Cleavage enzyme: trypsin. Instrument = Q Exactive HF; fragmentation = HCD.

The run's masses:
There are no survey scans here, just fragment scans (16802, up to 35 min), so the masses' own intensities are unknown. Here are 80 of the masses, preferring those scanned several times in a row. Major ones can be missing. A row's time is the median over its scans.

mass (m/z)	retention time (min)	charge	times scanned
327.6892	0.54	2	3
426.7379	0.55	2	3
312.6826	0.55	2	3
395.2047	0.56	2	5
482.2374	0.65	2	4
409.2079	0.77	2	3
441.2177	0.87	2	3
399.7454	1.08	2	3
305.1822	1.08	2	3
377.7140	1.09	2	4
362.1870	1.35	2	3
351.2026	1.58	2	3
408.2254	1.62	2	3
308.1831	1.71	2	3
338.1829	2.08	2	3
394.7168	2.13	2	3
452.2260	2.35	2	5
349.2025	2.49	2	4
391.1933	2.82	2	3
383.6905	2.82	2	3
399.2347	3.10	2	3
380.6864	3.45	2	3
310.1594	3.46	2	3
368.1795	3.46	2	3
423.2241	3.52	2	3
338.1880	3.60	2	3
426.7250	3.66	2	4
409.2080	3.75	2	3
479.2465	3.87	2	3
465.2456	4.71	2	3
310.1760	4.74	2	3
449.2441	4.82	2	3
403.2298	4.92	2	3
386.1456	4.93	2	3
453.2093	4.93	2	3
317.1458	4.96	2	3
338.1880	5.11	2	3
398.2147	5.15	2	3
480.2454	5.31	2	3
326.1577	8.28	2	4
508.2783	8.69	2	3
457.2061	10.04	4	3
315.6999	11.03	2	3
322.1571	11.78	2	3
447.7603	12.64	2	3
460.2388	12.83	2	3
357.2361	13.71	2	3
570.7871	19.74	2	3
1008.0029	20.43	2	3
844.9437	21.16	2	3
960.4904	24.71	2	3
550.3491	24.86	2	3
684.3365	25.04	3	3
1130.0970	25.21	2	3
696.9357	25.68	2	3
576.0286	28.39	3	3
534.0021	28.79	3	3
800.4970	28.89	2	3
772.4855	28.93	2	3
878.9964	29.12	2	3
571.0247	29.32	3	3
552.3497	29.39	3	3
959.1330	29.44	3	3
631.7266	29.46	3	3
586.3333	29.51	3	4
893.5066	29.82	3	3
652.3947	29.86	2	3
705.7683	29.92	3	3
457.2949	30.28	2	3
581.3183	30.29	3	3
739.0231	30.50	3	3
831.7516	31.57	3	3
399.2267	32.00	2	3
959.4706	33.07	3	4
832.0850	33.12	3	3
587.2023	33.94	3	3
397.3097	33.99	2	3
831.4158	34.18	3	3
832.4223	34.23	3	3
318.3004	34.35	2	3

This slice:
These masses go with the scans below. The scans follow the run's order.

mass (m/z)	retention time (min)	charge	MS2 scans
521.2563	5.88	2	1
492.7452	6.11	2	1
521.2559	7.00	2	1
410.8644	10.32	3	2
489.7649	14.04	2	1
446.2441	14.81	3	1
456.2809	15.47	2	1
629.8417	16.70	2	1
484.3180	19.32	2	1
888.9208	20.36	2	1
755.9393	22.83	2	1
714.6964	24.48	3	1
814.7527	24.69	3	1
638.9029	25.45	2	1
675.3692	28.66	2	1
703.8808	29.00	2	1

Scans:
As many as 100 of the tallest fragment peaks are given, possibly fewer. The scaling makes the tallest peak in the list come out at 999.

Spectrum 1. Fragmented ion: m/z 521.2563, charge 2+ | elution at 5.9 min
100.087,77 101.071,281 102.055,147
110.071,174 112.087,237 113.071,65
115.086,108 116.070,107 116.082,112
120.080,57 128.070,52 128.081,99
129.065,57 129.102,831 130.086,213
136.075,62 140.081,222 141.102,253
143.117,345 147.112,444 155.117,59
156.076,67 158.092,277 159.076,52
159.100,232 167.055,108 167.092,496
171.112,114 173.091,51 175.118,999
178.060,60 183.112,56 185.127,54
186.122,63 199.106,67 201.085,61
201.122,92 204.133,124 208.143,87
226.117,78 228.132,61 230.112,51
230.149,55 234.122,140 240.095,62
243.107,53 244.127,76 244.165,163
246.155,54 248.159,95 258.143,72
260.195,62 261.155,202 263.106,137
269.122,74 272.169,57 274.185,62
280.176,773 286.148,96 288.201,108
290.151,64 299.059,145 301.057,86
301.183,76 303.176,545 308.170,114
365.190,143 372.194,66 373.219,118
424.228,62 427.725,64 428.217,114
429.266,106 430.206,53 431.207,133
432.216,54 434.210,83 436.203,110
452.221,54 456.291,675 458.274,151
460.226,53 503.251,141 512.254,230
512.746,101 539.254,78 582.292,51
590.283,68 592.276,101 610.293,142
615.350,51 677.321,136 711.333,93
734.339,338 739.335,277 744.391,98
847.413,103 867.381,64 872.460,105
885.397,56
Identified fragments:
101.071 imm. Q
102.055 imm. E
110.071 imm. H
112.087 imm. R-NH3
158.092 y1-NH3
167.092 a1
175.118 y1
258.143 internal IGS
280.176 a2
286.148 y2-NH3
303.176 y2
308.170 b2
365.190 b3
424.228 a4
432.216 y3
434.210 b4-H2O
452.221 b4
503.251 y4
512.254 parent-H2O 2+
512.746 parent-NH3 2+
539.254 b5
582.292 a6
590.283 y5
592.276 b6-H2O
610.293 b6
677.321 y6
711.333 a7
734.339 y7
739.335 b7
847.413 y8
867.381 b8
Proposed peptide: [+57.0215]-HIGSSAEQR (favoured); H[+57.0215]IGSSAEQR (outside chance)
Too few site-determining ions to place the modification firmly.

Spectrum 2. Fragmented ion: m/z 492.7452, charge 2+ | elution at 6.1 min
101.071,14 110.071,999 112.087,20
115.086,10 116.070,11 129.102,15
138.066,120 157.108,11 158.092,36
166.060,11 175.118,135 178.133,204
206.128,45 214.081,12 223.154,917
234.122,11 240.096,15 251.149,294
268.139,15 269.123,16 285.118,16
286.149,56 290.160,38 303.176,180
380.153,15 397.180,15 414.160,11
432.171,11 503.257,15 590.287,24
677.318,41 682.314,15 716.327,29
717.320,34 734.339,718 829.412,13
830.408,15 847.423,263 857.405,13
Identified fragments:
101.071 imm. Q
110.071 imm. H
112.087 imm. R-NH3
157.108 y1-H2O
158.092 y1-NH3
175.118 y1
223.154 a2
251.149 b2
286.149 y2-NH3
290.160 b3-H2O
303.176 y2
397.180 b8-NH3 2+
503.257 y4
590.287 y5
677.318 y6
682.314 b7
716.327 y7-H2O
717.320 y7-NH3
734.339 y7
829.412 y8-H2O
847.423 y8
Proposed peptide: HIGSSAEQR (secure)

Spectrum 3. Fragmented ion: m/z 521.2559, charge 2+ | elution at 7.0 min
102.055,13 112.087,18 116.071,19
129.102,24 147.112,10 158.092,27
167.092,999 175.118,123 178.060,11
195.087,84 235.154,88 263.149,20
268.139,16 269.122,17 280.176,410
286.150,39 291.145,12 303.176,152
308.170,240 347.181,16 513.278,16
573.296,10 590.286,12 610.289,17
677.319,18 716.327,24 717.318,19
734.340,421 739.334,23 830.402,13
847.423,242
Compared with scan 2, this peptide measures about 57.02 Da heavier. Shared peaks include that scan's y1, y2, y5, y6, y7 and y8. Shifted by that mass: that scan's b2 to 308.170, b7 to 739.334.
Identified fragments:
102.055 imm. E
112.087 imm. R-NH3
158.092 y1-NH3
167.092 a1
175.118 y1
280.176 a2
286.150 y2-NH3
303.176 y2
308.170 b2
347.181 b3-H2O
590.286 y5
610.289 b6
677.319 y6
716.327 y7-H2O
717.318 y7-NH3
734.340 y7
739.334 b7
830.402 y8-NH3
847.423 y8
Proposed peptide: H[+57.0215]IGSSAEQR (favoured); [+57.0215]-HIGSSAEQR (outside chance)
Too few site-determining ions to place the modification firmly.

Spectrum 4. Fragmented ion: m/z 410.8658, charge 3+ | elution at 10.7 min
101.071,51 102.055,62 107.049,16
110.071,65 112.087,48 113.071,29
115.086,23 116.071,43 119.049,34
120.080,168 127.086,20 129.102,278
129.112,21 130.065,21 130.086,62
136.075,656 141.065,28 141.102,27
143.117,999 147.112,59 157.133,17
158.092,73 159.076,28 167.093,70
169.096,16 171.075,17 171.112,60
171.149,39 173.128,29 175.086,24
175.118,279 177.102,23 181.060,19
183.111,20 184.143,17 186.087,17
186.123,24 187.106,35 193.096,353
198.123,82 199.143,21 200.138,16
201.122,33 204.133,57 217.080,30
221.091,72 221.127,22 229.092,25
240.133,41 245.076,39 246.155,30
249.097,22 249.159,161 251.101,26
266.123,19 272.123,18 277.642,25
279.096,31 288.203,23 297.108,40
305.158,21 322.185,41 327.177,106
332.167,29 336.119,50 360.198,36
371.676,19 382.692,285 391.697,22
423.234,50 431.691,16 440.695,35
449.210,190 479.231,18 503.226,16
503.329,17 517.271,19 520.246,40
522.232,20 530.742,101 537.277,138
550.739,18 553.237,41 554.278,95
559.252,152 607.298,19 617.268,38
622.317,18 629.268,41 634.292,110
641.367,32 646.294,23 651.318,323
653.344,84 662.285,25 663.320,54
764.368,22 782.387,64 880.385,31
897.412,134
Identified fragments:
102.055 imm. E
110.071 imm. H
112.087 imm. R-NH3
129.112 imm. R
136.075 imm. Y
143.117 a2
158.092 y1-NH3
171.112 b2
175.118 y1
186.087 internal NA
193.096 internal GY-CO
217.080 internal DE-CO
221.091 internal GY
245.076 internal DE
246.155 y2
251.101 internal YD-CO
277.642 y4 2+
279.096 internal YD
327.177 y5 2+
336.119 internal GYD
360.198 y3
382.692 y6-H2O 2+
391.697 y6 2+
440.695 y7-NH3 2+
479.231 internal VH[+57.0215]NA
522.232 y8-NH3 2+
530.742 y8 2+
550.739 y9-NH3 2+
554.278 y4
559.252 y9 2+
653.344 y5
782.387 y6
880.385 y7-NH3
897.412 y7
Proposed peptide: LGYDEVH[+57.0215]NAR (probable)

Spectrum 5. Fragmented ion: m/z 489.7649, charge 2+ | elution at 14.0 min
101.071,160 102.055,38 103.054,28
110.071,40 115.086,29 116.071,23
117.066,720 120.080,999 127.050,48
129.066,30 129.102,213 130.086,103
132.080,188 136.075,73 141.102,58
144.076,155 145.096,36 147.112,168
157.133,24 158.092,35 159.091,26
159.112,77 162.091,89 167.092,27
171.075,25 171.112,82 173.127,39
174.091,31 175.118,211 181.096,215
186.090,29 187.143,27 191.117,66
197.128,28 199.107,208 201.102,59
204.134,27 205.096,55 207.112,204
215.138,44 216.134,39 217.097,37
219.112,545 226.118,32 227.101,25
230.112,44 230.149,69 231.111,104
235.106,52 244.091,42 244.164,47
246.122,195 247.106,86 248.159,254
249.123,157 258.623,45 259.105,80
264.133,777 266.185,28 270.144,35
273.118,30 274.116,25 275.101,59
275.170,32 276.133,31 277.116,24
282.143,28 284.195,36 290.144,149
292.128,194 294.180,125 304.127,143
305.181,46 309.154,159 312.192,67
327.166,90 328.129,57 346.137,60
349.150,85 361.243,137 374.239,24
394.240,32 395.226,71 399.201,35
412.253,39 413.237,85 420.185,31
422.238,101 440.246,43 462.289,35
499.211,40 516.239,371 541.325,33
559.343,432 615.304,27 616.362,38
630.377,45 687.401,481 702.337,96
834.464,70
Identified fragments:
101.071 internal GA-CO
117.066 a1
120.080 imm. F
129.066 internal GA
129.102 y1-H2O
130.086 y1-NH3
147.112 y1
171.112 internal PT-CO
181.096 internal PT-H2O
187.143 internal TI-CO
197.128 internal TI-H2O
199.107 internal PT
205.096 internal FG
215.138 internal TI
226.118 internal GAP
230.149 y2-H2O
248.159 y2
264.133 a2
270.144 internal APT
274.116 b2-H2O
276.133 internal FGA
292.128 b2
294.180 internal PTI-H2O
312.192 internal PTI
327.166 internal GAPT
349.150 b3
361.243 y3
413.237 internal PTIT
420.185 b4
462.289 y4
559.343 y5
630.377 y6
687.401 y7
834.464 y8
Proposed peptide: [+57.0215]-SFGAPTITK (favoured)

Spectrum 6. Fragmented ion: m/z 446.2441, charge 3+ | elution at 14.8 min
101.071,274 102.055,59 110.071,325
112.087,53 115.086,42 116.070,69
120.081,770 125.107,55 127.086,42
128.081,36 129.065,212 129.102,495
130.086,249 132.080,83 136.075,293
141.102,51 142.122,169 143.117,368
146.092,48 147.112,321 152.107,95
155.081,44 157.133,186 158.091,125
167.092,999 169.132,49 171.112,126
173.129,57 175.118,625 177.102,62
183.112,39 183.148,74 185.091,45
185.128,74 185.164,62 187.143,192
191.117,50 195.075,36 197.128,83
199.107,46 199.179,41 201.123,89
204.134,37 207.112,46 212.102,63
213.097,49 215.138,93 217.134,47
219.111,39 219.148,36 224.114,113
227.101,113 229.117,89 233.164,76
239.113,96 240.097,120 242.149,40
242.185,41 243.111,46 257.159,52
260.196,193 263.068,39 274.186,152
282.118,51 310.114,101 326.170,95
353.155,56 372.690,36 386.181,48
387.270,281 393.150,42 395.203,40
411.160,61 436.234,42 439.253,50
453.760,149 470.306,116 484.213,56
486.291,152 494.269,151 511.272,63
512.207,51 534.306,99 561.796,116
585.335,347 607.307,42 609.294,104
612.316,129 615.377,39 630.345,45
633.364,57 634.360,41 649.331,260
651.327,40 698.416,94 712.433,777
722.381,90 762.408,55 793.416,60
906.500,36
Identified fragments:
110.071 imm. H
112.087 imm. R-NH3
158.091 y1-NH3
175.118 y1
187.143 a2
197.128 b2-H2O
215.138 b2
257.159 y2-NH3
274.186 y2
326.170 internal PID
387.270 y3
393.150 internal TDH[+57.0215]-H2O
411.160 internal TDH[+57.0215]
439.253 internal PIDL
453.760 y7 2+
511.272 y8 2+
512.207 internal TTDH[+57.0215]
561.796 y9 2+
612.316 y10 2+
615.377 y5
712.433 y6
Proposed peptide: LTTDH[+57.0215]PIDLVR (probable)

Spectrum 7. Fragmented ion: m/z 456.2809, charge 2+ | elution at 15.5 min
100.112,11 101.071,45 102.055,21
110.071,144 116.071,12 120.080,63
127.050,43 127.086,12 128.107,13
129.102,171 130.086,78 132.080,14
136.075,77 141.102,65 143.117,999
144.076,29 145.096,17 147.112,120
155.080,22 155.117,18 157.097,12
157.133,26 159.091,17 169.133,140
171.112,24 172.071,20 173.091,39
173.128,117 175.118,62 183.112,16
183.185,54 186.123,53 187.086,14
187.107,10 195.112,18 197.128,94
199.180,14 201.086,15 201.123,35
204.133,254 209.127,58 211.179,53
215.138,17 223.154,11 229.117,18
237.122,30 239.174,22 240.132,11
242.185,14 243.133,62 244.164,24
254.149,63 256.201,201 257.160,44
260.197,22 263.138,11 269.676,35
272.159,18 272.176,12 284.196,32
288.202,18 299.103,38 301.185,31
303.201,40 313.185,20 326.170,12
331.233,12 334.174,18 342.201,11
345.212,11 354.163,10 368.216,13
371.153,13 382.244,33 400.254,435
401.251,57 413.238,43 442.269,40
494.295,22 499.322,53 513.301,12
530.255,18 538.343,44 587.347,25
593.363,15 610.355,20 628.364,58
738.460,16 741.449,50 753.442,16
Identified fragments:
102.055 imm. E
129.102 y1-H2O
130.086 y1-NH3
143.117 a1
147.112 y1
157.097 internal VG
169.133 internal VP-CO
171.112 b1
186.123 y2-H2O
187.107 y2-NH3
197.128 internal VP
201.123 internal EV-CO
204.133 y2
215.138 internal LE-CO
229.117 internal EV
243.133 internal LE
254.149 internal PVG
256.201 a2
284.196 b2
303.201 y3
326.170 internal EVP
342.201 internal LEV
382.244 y4-H2O
400.254 y4
413.238 b3
494.295 b4-H2O
499.322 y5
610.355 y6-H2O
628.364 y6
741.449 y7
Proposed peptide: [+57.0215]-ILEVPVGK (probable)

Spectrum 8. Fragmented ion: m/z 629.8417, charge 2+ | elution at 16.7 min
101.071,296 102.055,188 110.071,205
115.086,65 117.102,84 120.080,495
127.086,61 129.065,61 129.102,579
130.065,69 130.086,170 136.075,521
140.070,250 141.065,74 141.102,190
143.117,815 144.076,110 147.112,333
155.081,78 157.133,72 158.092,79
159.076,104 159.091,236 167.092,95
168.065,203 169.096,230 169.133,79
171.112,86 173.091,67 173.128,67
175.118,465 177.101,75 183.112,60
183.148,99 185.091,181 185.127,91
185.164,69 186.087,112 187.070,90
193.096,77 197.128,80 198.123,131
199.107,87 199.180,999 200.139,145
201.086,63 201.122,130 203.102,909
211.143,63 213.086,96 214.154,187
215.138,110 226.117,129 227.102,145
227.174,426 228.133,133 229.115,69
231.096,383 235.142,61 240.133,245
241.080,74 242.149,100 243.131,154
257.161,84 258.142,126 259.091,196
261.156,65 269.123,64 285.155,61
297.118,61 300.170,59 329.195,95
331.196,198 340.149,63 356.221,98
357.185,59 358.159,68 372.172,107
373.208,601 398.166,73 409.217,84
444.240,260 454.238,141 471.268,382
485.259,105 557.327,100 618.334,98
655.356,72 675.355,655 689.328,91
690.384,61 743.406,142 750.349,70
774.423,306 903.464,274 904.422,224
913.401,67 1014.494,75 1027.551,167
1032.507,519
Identified fragments:
101.071 imm. Q
102.055 imm. E
120.080 imm. F
158.092 y1-NH3
175.118 y1
199.180 a2
227.174 b2
340.149 internal EEV-H2O
356.221 b3
357.185 y3-NH3
358.159 internal EEV
372.172 internal IEE
454.238 y4-NH3
471.268 y4
485.259 b4
618.334 y5
675.355 y6
774.423 y7
903.464 y8
1014.494 y9-H2O
1032.507 y9
Proposed peptide: IIEEVGFPQAR (secure)

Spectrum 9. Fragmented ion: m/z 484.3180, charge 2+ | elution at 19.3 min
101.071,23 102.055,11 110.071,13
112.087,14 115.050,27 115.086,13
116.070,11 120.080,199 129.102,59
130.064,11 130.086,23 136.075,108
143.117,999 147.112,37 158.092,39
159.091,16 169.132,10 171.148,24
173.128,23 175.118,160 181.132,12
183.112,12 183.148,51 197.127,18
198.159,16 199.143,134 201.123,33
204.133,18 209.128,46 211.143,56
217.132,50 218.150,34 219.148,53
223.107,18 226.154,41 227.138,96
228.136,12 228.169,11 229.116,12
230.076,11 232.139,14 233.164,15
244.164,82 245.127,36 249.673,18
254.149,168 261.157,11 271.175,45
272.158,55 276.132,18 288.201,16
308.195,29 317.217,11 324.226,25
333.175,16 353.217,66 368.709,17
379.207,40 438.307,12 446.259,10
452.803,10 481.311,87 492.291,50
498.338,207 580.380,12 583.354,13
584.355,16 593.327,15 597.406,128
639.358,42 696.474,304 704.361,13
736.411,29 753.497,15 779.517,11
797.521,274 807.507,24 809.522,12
Identified fragments:
112.087 imm. R-NH3
143.117 a1
158.092 y1-NH3
169.132 internal VP-CO
171.148 internal VV-CO
173.128 internal TV-CO
175.118 y1
183.112 internal TV-H2O
183.148 internal PI-CO
197.127 internal VP
199.143 internal VV
201.123 internal TV
211.143 internal PI
244.164 a2
249.673 y4 2+
254.149 b2-H2O
271.175 y2-NH3
272.158 b2
288.201 y2
324.226 internal PIL
353.217 b3-H2O
481.311 y4-NH3
498.338 y4
580.380 y5-NH3
597.406 y5
696.474 y6
779.517 y7-H2O
797.521 y7
Proposed peptide: [+57.0215]-ITVVPILR (probable)

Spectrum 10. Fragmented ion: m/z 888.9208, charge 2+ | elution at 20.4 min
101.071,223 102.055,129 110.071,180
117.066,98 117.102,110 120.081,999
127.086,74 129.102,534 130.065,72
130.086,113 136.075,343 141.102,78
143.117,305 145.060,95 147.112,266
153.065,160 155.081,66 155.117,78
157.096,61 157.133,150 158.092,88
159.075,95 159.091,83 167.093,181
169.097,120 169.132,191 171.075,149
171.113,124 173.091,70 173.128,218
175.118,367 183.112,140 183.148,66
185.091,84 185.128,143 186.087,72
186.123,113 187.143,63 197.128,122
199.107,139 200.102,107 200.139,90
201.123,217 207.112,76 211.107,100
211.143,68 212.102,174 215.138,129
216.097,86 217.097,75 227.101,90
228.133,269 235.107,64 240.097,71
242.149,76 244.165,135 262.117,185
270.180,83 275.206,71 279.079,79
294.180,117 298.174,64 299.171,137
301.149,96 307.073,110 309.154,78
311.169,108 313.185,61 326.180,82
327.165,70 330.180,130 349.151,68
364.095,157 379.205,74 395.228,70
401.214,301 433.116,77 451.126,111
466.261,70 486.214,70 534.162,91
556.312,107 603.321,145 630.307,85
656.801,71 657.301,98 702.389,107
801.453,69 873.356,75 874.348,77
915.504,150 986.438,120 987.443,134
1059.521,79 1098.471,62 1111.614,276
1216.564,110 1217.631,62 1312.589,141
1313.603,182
Identified fragments: no assignments
Proposed peptide: not identified

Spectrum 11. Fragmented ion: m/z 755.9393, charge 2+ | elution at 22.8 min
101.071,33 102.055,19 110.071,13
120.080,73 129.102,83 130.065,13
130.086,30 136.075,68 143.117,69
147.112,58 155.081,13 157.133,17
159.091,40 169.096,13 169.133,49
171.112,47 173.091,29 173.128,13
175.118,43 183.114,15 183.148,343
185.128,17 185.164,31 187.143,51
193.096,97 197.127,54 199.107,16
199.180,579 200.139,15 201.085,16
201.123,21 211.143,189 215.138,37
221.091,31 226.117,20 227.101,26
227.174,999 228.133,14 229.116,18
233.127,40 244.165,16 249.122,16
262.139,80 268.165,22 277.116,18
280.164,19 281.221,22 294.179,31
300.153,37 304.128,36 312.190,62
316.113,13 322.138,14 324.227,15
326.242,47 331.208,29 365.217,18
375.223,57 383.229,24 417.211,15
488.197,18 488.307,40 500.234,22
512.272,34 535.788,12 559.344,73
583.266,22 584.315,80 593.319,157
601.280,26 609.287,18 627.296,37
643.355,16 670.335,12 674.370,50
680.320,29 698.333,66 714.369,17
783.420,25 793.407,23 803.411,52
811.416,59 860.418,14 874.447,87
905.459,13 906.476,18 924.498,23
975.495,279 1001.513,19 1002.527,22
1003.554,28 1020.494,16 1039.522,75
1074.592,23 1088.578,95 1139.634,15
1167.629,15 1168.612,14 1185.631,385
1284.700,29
Identified fragments:
102.055 imm. E
129.102 y1-H2O
130.086 y1-NH3
147.112 y1
155.081 internal TA-H2O
157.133 internal AL-CO
169.133 internal VP-CO
173.091 internal TA
183.148 internal PL-CO
185.128 internal AL
187.143 internal LT-CO
197.127 internal VP
199.180 a2
201.085 internal AE
201.123 internal LD-CO
211.143 internal PL
215.138 internal LT
227.174 b2
229.116 internal LD
262.139 y2
294.179 internal PLT-H2O
300.153 internal DAL
312.190 internal PLT
316.113 internal AED
326.242 b3
375.223 y3
383.229 internal PLTA
488.307 y4
512.272 internal PLTAE
535.788 y10-H2O 2+
559.344 y5
584.315 y11-H2O 2+
593.319 y11 2+
627.296 internal PLTAED
674.370 y6
803.411 y7
874.447 y8
975.495 y9
1088.578 y10
1167.629 y11-H2O
1168.612 y11-NH3
1185.631 y11
1284.700 y12
Proposed peptide: ILVPLTAEDALLDK (secure)

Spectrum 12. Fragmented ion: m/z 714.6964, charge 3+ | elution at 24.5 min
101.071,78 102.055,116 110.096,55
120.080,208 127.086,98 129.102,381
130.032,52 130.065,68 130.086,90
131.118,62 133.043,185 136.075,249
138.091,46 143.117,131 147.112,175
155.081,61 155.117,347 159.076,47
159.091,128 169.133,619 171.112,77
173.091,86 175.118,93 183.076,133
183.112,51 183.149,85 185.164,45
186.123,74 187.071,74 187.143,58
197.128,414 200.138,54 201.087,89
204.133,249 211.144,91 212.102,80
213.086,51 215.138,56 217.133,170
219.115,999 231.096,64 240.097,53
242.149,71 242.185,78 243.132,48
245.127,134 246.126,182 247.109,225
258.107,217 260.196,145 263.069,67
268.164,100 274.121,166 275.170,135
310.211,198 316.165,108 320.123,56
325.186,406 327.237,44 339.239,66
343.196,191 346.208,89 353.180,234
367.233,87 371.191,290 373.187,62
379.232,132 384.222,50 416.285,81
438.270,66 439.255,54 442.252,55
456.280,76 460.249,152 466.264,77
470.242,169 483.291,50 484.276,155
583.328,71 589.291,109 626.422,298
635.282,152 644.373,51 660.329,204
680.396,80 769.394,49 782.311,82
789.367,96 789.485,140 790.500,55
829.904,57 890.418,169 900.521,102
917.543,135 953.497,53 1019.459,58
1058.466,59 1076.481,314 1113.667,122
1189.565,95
Identified fragments:
102.055 a1
129.102 y1-H2O
130.086 y1-NH3
133.043 imm. C(cam)
138.091 y3 2+
147.112 y1
173.091 a2
183.076 b2-H2O
186.123 y2-H2O
201.087 b2
204.133 y2
240.097 b3-H2O
242.149 internal AGL
258.107 b3
275.170 y3
310.211 internal IPV
343.196 a4
346.208 y4
353.180 b4-H2O
371.191 b4
373.187 internal VLC[+57.0215]
456.280 a5
460.249 y5
466.264 b5-H2O
470.242 internal PVLC[+57.0215]
484.276 b5
583.328 internal PVLC[+57.0215]I
589.291 y6
660.329 y7
680.396 b7
789.367 y8
829.904 y16 2+
890.418 y9
1019.459 y10
1058.466 y11-H2O
1076.481 y11
1189.565 y12
Proposed peptide: EAGLIPVLC[+57.0215]IGETEAENAAGK (secure)

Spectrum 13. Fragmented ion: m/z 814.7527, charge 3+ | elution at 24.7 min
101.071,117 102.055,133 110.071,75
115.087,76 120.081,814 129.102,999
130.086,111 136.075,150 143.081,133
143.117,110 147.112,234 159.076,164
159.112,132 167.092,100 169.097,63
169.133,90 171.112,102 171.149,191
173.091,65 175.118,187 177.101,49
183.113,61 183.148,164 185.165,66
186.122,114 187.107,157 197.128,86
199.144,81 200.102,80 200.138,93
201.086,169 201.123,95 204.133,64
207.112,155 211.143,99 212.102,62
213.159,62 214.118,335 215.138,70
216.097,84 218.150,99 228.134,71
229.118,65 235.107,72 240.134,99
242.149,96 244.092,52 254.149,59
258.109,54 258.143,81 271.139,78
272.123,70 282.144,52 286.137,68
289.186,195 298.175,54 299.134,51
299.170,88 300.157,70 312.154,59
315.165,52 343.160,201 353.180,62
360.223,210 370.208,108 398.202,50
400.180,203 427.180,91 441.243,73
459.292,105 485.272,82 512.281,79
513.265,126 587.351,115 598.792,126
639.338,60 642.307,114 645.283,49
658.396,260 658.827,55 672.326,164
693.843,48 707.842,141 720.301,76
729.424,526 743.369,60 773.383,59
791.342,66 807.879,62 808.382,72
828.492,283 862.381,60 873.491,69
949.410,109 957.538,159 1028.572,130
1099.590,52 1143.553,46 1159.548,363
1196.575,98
Identified fragments:
101.071 imm. Q
102.055 imm. E
120.081 imm. F
129.102 a2
130.086 y1-NH3
147.112 y1
200.138 y2-H2O
201.123 y2-NH3
214.118 internal AAA
218.150 y2
242.149 internal VAA
244.092 internal GEG
258.143 a3
271.139 internal AAQ
282.144 internal EGI-H2O
286.137 b3
289.186 y3
299.170 internal AQV
300.157 internal EGI
312.154 internal PVD
315.165 a4
343.160 b4
360.223 y4
370.208 internal VAAQ
459.292 y5
587.351 y6
729.424 y8
743.369 b14 2+
807.879 b15 2+
808.382 b15 2+ M+1
828.492 y9
957.538 y10
Proposed peptide: VGEGIEKPVDNFAEEVAAQVAAAK (probable); VGEGIEKPVDNFEAEVAAQVAAAK (outside chance)
Two adjacent residues could be the other way round.

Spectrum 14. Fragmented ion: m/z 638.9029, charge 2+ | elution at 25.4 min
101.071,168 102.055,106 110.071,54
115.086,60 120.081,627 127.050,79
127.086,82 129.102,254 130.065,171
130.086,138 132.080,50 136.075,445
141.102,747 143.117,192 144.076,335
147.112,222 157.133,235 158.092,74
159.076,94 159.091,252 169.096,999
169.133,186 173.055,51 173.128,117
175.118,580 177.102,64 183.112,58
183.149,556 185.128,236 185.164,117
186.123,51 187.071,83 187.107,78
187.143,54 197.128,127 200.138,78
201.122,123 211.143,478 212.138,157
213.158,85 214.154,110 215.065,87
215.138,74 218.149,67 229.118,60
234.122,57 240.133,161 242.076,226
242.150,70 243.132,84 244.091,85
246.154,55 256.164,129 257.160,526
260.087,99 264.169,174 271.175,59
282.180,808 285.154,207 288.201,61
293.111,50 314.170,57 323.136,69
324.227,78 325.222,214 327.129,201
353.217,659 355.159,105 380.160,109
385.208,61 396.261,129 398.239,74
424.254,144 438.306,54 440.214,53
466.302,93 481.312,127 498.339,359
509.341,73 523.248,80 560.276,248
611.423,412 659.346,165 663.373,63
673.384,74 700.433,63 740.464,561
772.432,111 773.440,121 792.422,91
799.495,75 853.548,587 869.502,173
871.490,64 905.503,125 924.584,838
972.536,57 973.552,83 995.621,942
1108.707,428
Identified fragments:
102.055 imm. E
141.102 a2
157.133 internal LA-CO
158.092 y1-NH3
169.096 b2
175.118 y1
183.149 internal PL-CO
185.128 internal LA
211.143 internal PL
215.138 internal LE-CO
243.132 internal LE
256.164 internal LAA
264.169 b3-H2O
271.175 y2-NH3
282.180 b3
288.201 y2
314.170 internal ALE
324.227 internal LPL
325.222 a4
353.217 b4
385.208 internal AALE
396.261 a5
424.254 b5
466.302 internal PLAAL
481.312 y4-NH3
498.339 y4
611.423 y5
740.464 y6
853.548 y7
924.584 y8
995.621 y9
1108.707 y10
Proposed peptide: APLAALELPLLR (secure)

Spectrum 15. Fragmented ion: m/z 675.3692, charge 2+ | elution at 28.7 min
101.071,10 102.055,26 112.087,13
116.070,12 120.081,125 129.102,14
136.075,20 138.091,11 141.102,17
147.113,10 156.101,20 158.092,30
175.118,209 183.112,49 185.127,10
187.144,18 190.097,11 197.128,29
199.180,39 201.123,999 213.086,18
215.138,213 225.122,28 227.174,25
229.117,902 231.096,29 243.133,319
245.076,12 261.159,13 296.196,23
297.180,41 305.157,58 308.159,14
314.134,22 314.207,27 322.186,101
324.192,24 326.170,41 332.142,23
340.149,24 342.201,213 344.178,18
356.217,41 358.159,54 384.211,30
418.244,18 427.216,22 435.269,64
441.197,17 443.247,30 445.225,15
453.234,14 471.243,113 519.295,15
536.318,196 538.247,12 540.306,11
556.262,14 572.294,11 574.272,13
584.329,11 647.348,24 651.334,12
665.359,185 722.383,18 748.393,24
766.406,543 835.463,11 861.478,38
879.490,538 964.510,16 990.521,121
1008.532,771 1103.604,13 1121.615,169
Identified fragments:
102.055 imm. E
112.087 imm. R-NH3
120.081 imm. F
158.092 y1-NH3
175.118 y1
187.144 internal LT-CO
197.128 internal LT-H2O
199.180 internal LI-CO
201.123 a2
213.086 internal TE-H2O
215.138 internal LT
225.122 internal IE-H2O
227.174 internal LI
229.117 b2
231.096 internal TE
243.133 internal IE
261.159 internal LF
305.157 y2-NH3
314.134 internal TET-H2O
314.207 a3
322.186 y2
324.192 b3-H2O
326.170 internal ELT-H2O
332.142 internal TET
342.201 b3
344.178 internal ELT
356.217 internal LIE
418.244 y3-NH3
435.269 y3
443.247 a4
445.225 internal LTET
453.234 b4-H2O
471.243 b4
519.295 y4-NH3
536.318 y4
584.329 b5
647.348 y5-H2O
665.359 y5
748.393 y6-H2O
766.406 y6
861.478 y7-H2O
879.490 y7
990.521 y8-H2O
1008.532 y8
1103.604 y9-H2O
1121.615 y9
Proposed peptide: DLIELTETLFR (secure)

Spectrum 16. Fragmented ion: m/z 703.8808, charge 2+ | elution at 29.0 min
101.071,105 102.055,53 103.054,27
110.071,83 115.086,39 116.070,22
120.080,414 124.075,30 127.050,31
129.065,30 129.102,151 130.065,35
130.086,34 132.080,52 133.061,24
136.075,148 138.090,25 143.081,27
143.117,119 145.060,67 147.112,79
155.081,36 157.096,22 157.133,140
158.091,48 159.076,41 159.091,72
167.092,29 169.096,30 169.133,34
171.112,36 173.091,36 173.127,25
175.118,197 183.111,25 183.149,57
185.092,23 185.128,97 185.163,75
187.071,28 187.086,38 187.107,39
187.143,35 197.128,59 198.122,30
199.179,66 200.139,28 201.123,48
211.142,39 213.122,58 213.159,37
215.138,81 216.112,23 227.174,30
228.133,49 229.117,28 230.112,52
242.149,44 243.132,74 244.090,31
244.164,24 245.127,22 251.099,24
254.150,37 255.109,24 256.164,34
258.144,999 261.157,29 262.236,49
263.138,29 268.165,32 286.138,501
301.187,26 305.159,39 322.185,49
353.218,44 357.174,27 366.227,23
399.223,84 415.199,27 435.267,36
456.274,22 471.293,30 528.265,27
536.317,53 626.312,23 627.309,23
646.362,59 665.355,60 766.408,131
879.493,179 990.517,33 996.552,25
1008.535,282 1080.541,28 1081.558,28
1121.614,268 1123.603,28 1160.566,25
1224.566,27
Relative to scan 15, this peptide measures about 57.02 Da heavier. The peaks in common include scan 15's y2, y3, y4, y5, y6, y7, y8 and y9. Moved by the same mass: scan 15's b2 to 286.138, b3 to 399.223, b4 to 528.265.
Identified fragments:
102.055 imm. E
120.080 imm. F
145.060 a1
158.091 y1-NH3
175.118 y1
187.143 internal LT-CO
197.128 internal LT-H2O
199.179 internal LI-CO
215.138 internal LT
227.174 internal LI
243.132 internal IE
258.144 a2
261.157 internal LF
286.138 b2
305.159 y2-NH3
322.185 y2
399.223 b3
435.267 y3
528.265 b4
536.317 y4
665.355 y5
766.408 y6
879.493 y7
990.517 y8-H2O
1008.535 y8
1121.614 y9
Proposed peptide: [+57.0215]-DLIELTETLFR (uncertain); D[+57.0215]LIELTETLFR (outside chance)
Too few site-determining ions to place the modification firmly.

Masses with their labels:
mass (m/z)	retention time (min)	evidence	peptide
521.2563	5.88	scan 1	[+57.0215]-HIGSSAEQR (site uncertain)
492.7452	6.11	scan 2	HIGSSAEQR
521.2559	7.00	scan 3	H[+57.0215]IGSSAEQR (site uncertain)
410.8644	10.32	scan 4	LGYDEVH[+57.0215]NAR
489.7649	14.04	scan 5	[+57.0215]-SFGAPTITK (uncertain)
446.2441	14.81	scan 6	LTTDH[+57.0215]PIDLVR
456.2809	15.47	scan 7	[+57.0215]-ILEVPVGK
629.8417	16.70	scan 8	IIEEVGFPQAR
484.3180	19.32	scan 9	[+57.0215]-ITVVPILR
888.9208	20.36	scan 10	unknown
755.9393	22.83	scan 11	ILVPLTAEDALLDK
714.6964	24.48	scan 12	EAGLIPVLC[+57.0215]IGETEAENAAGK
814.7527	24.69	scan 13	VGEGIEKPVDNFAEEVAAQVAAAK
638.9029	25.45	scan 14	APLAALELPLLR
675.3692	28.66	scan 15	DLIELTETLFR
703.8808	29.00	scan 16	[+57.0215]-DLIELTETLFR (uncertain)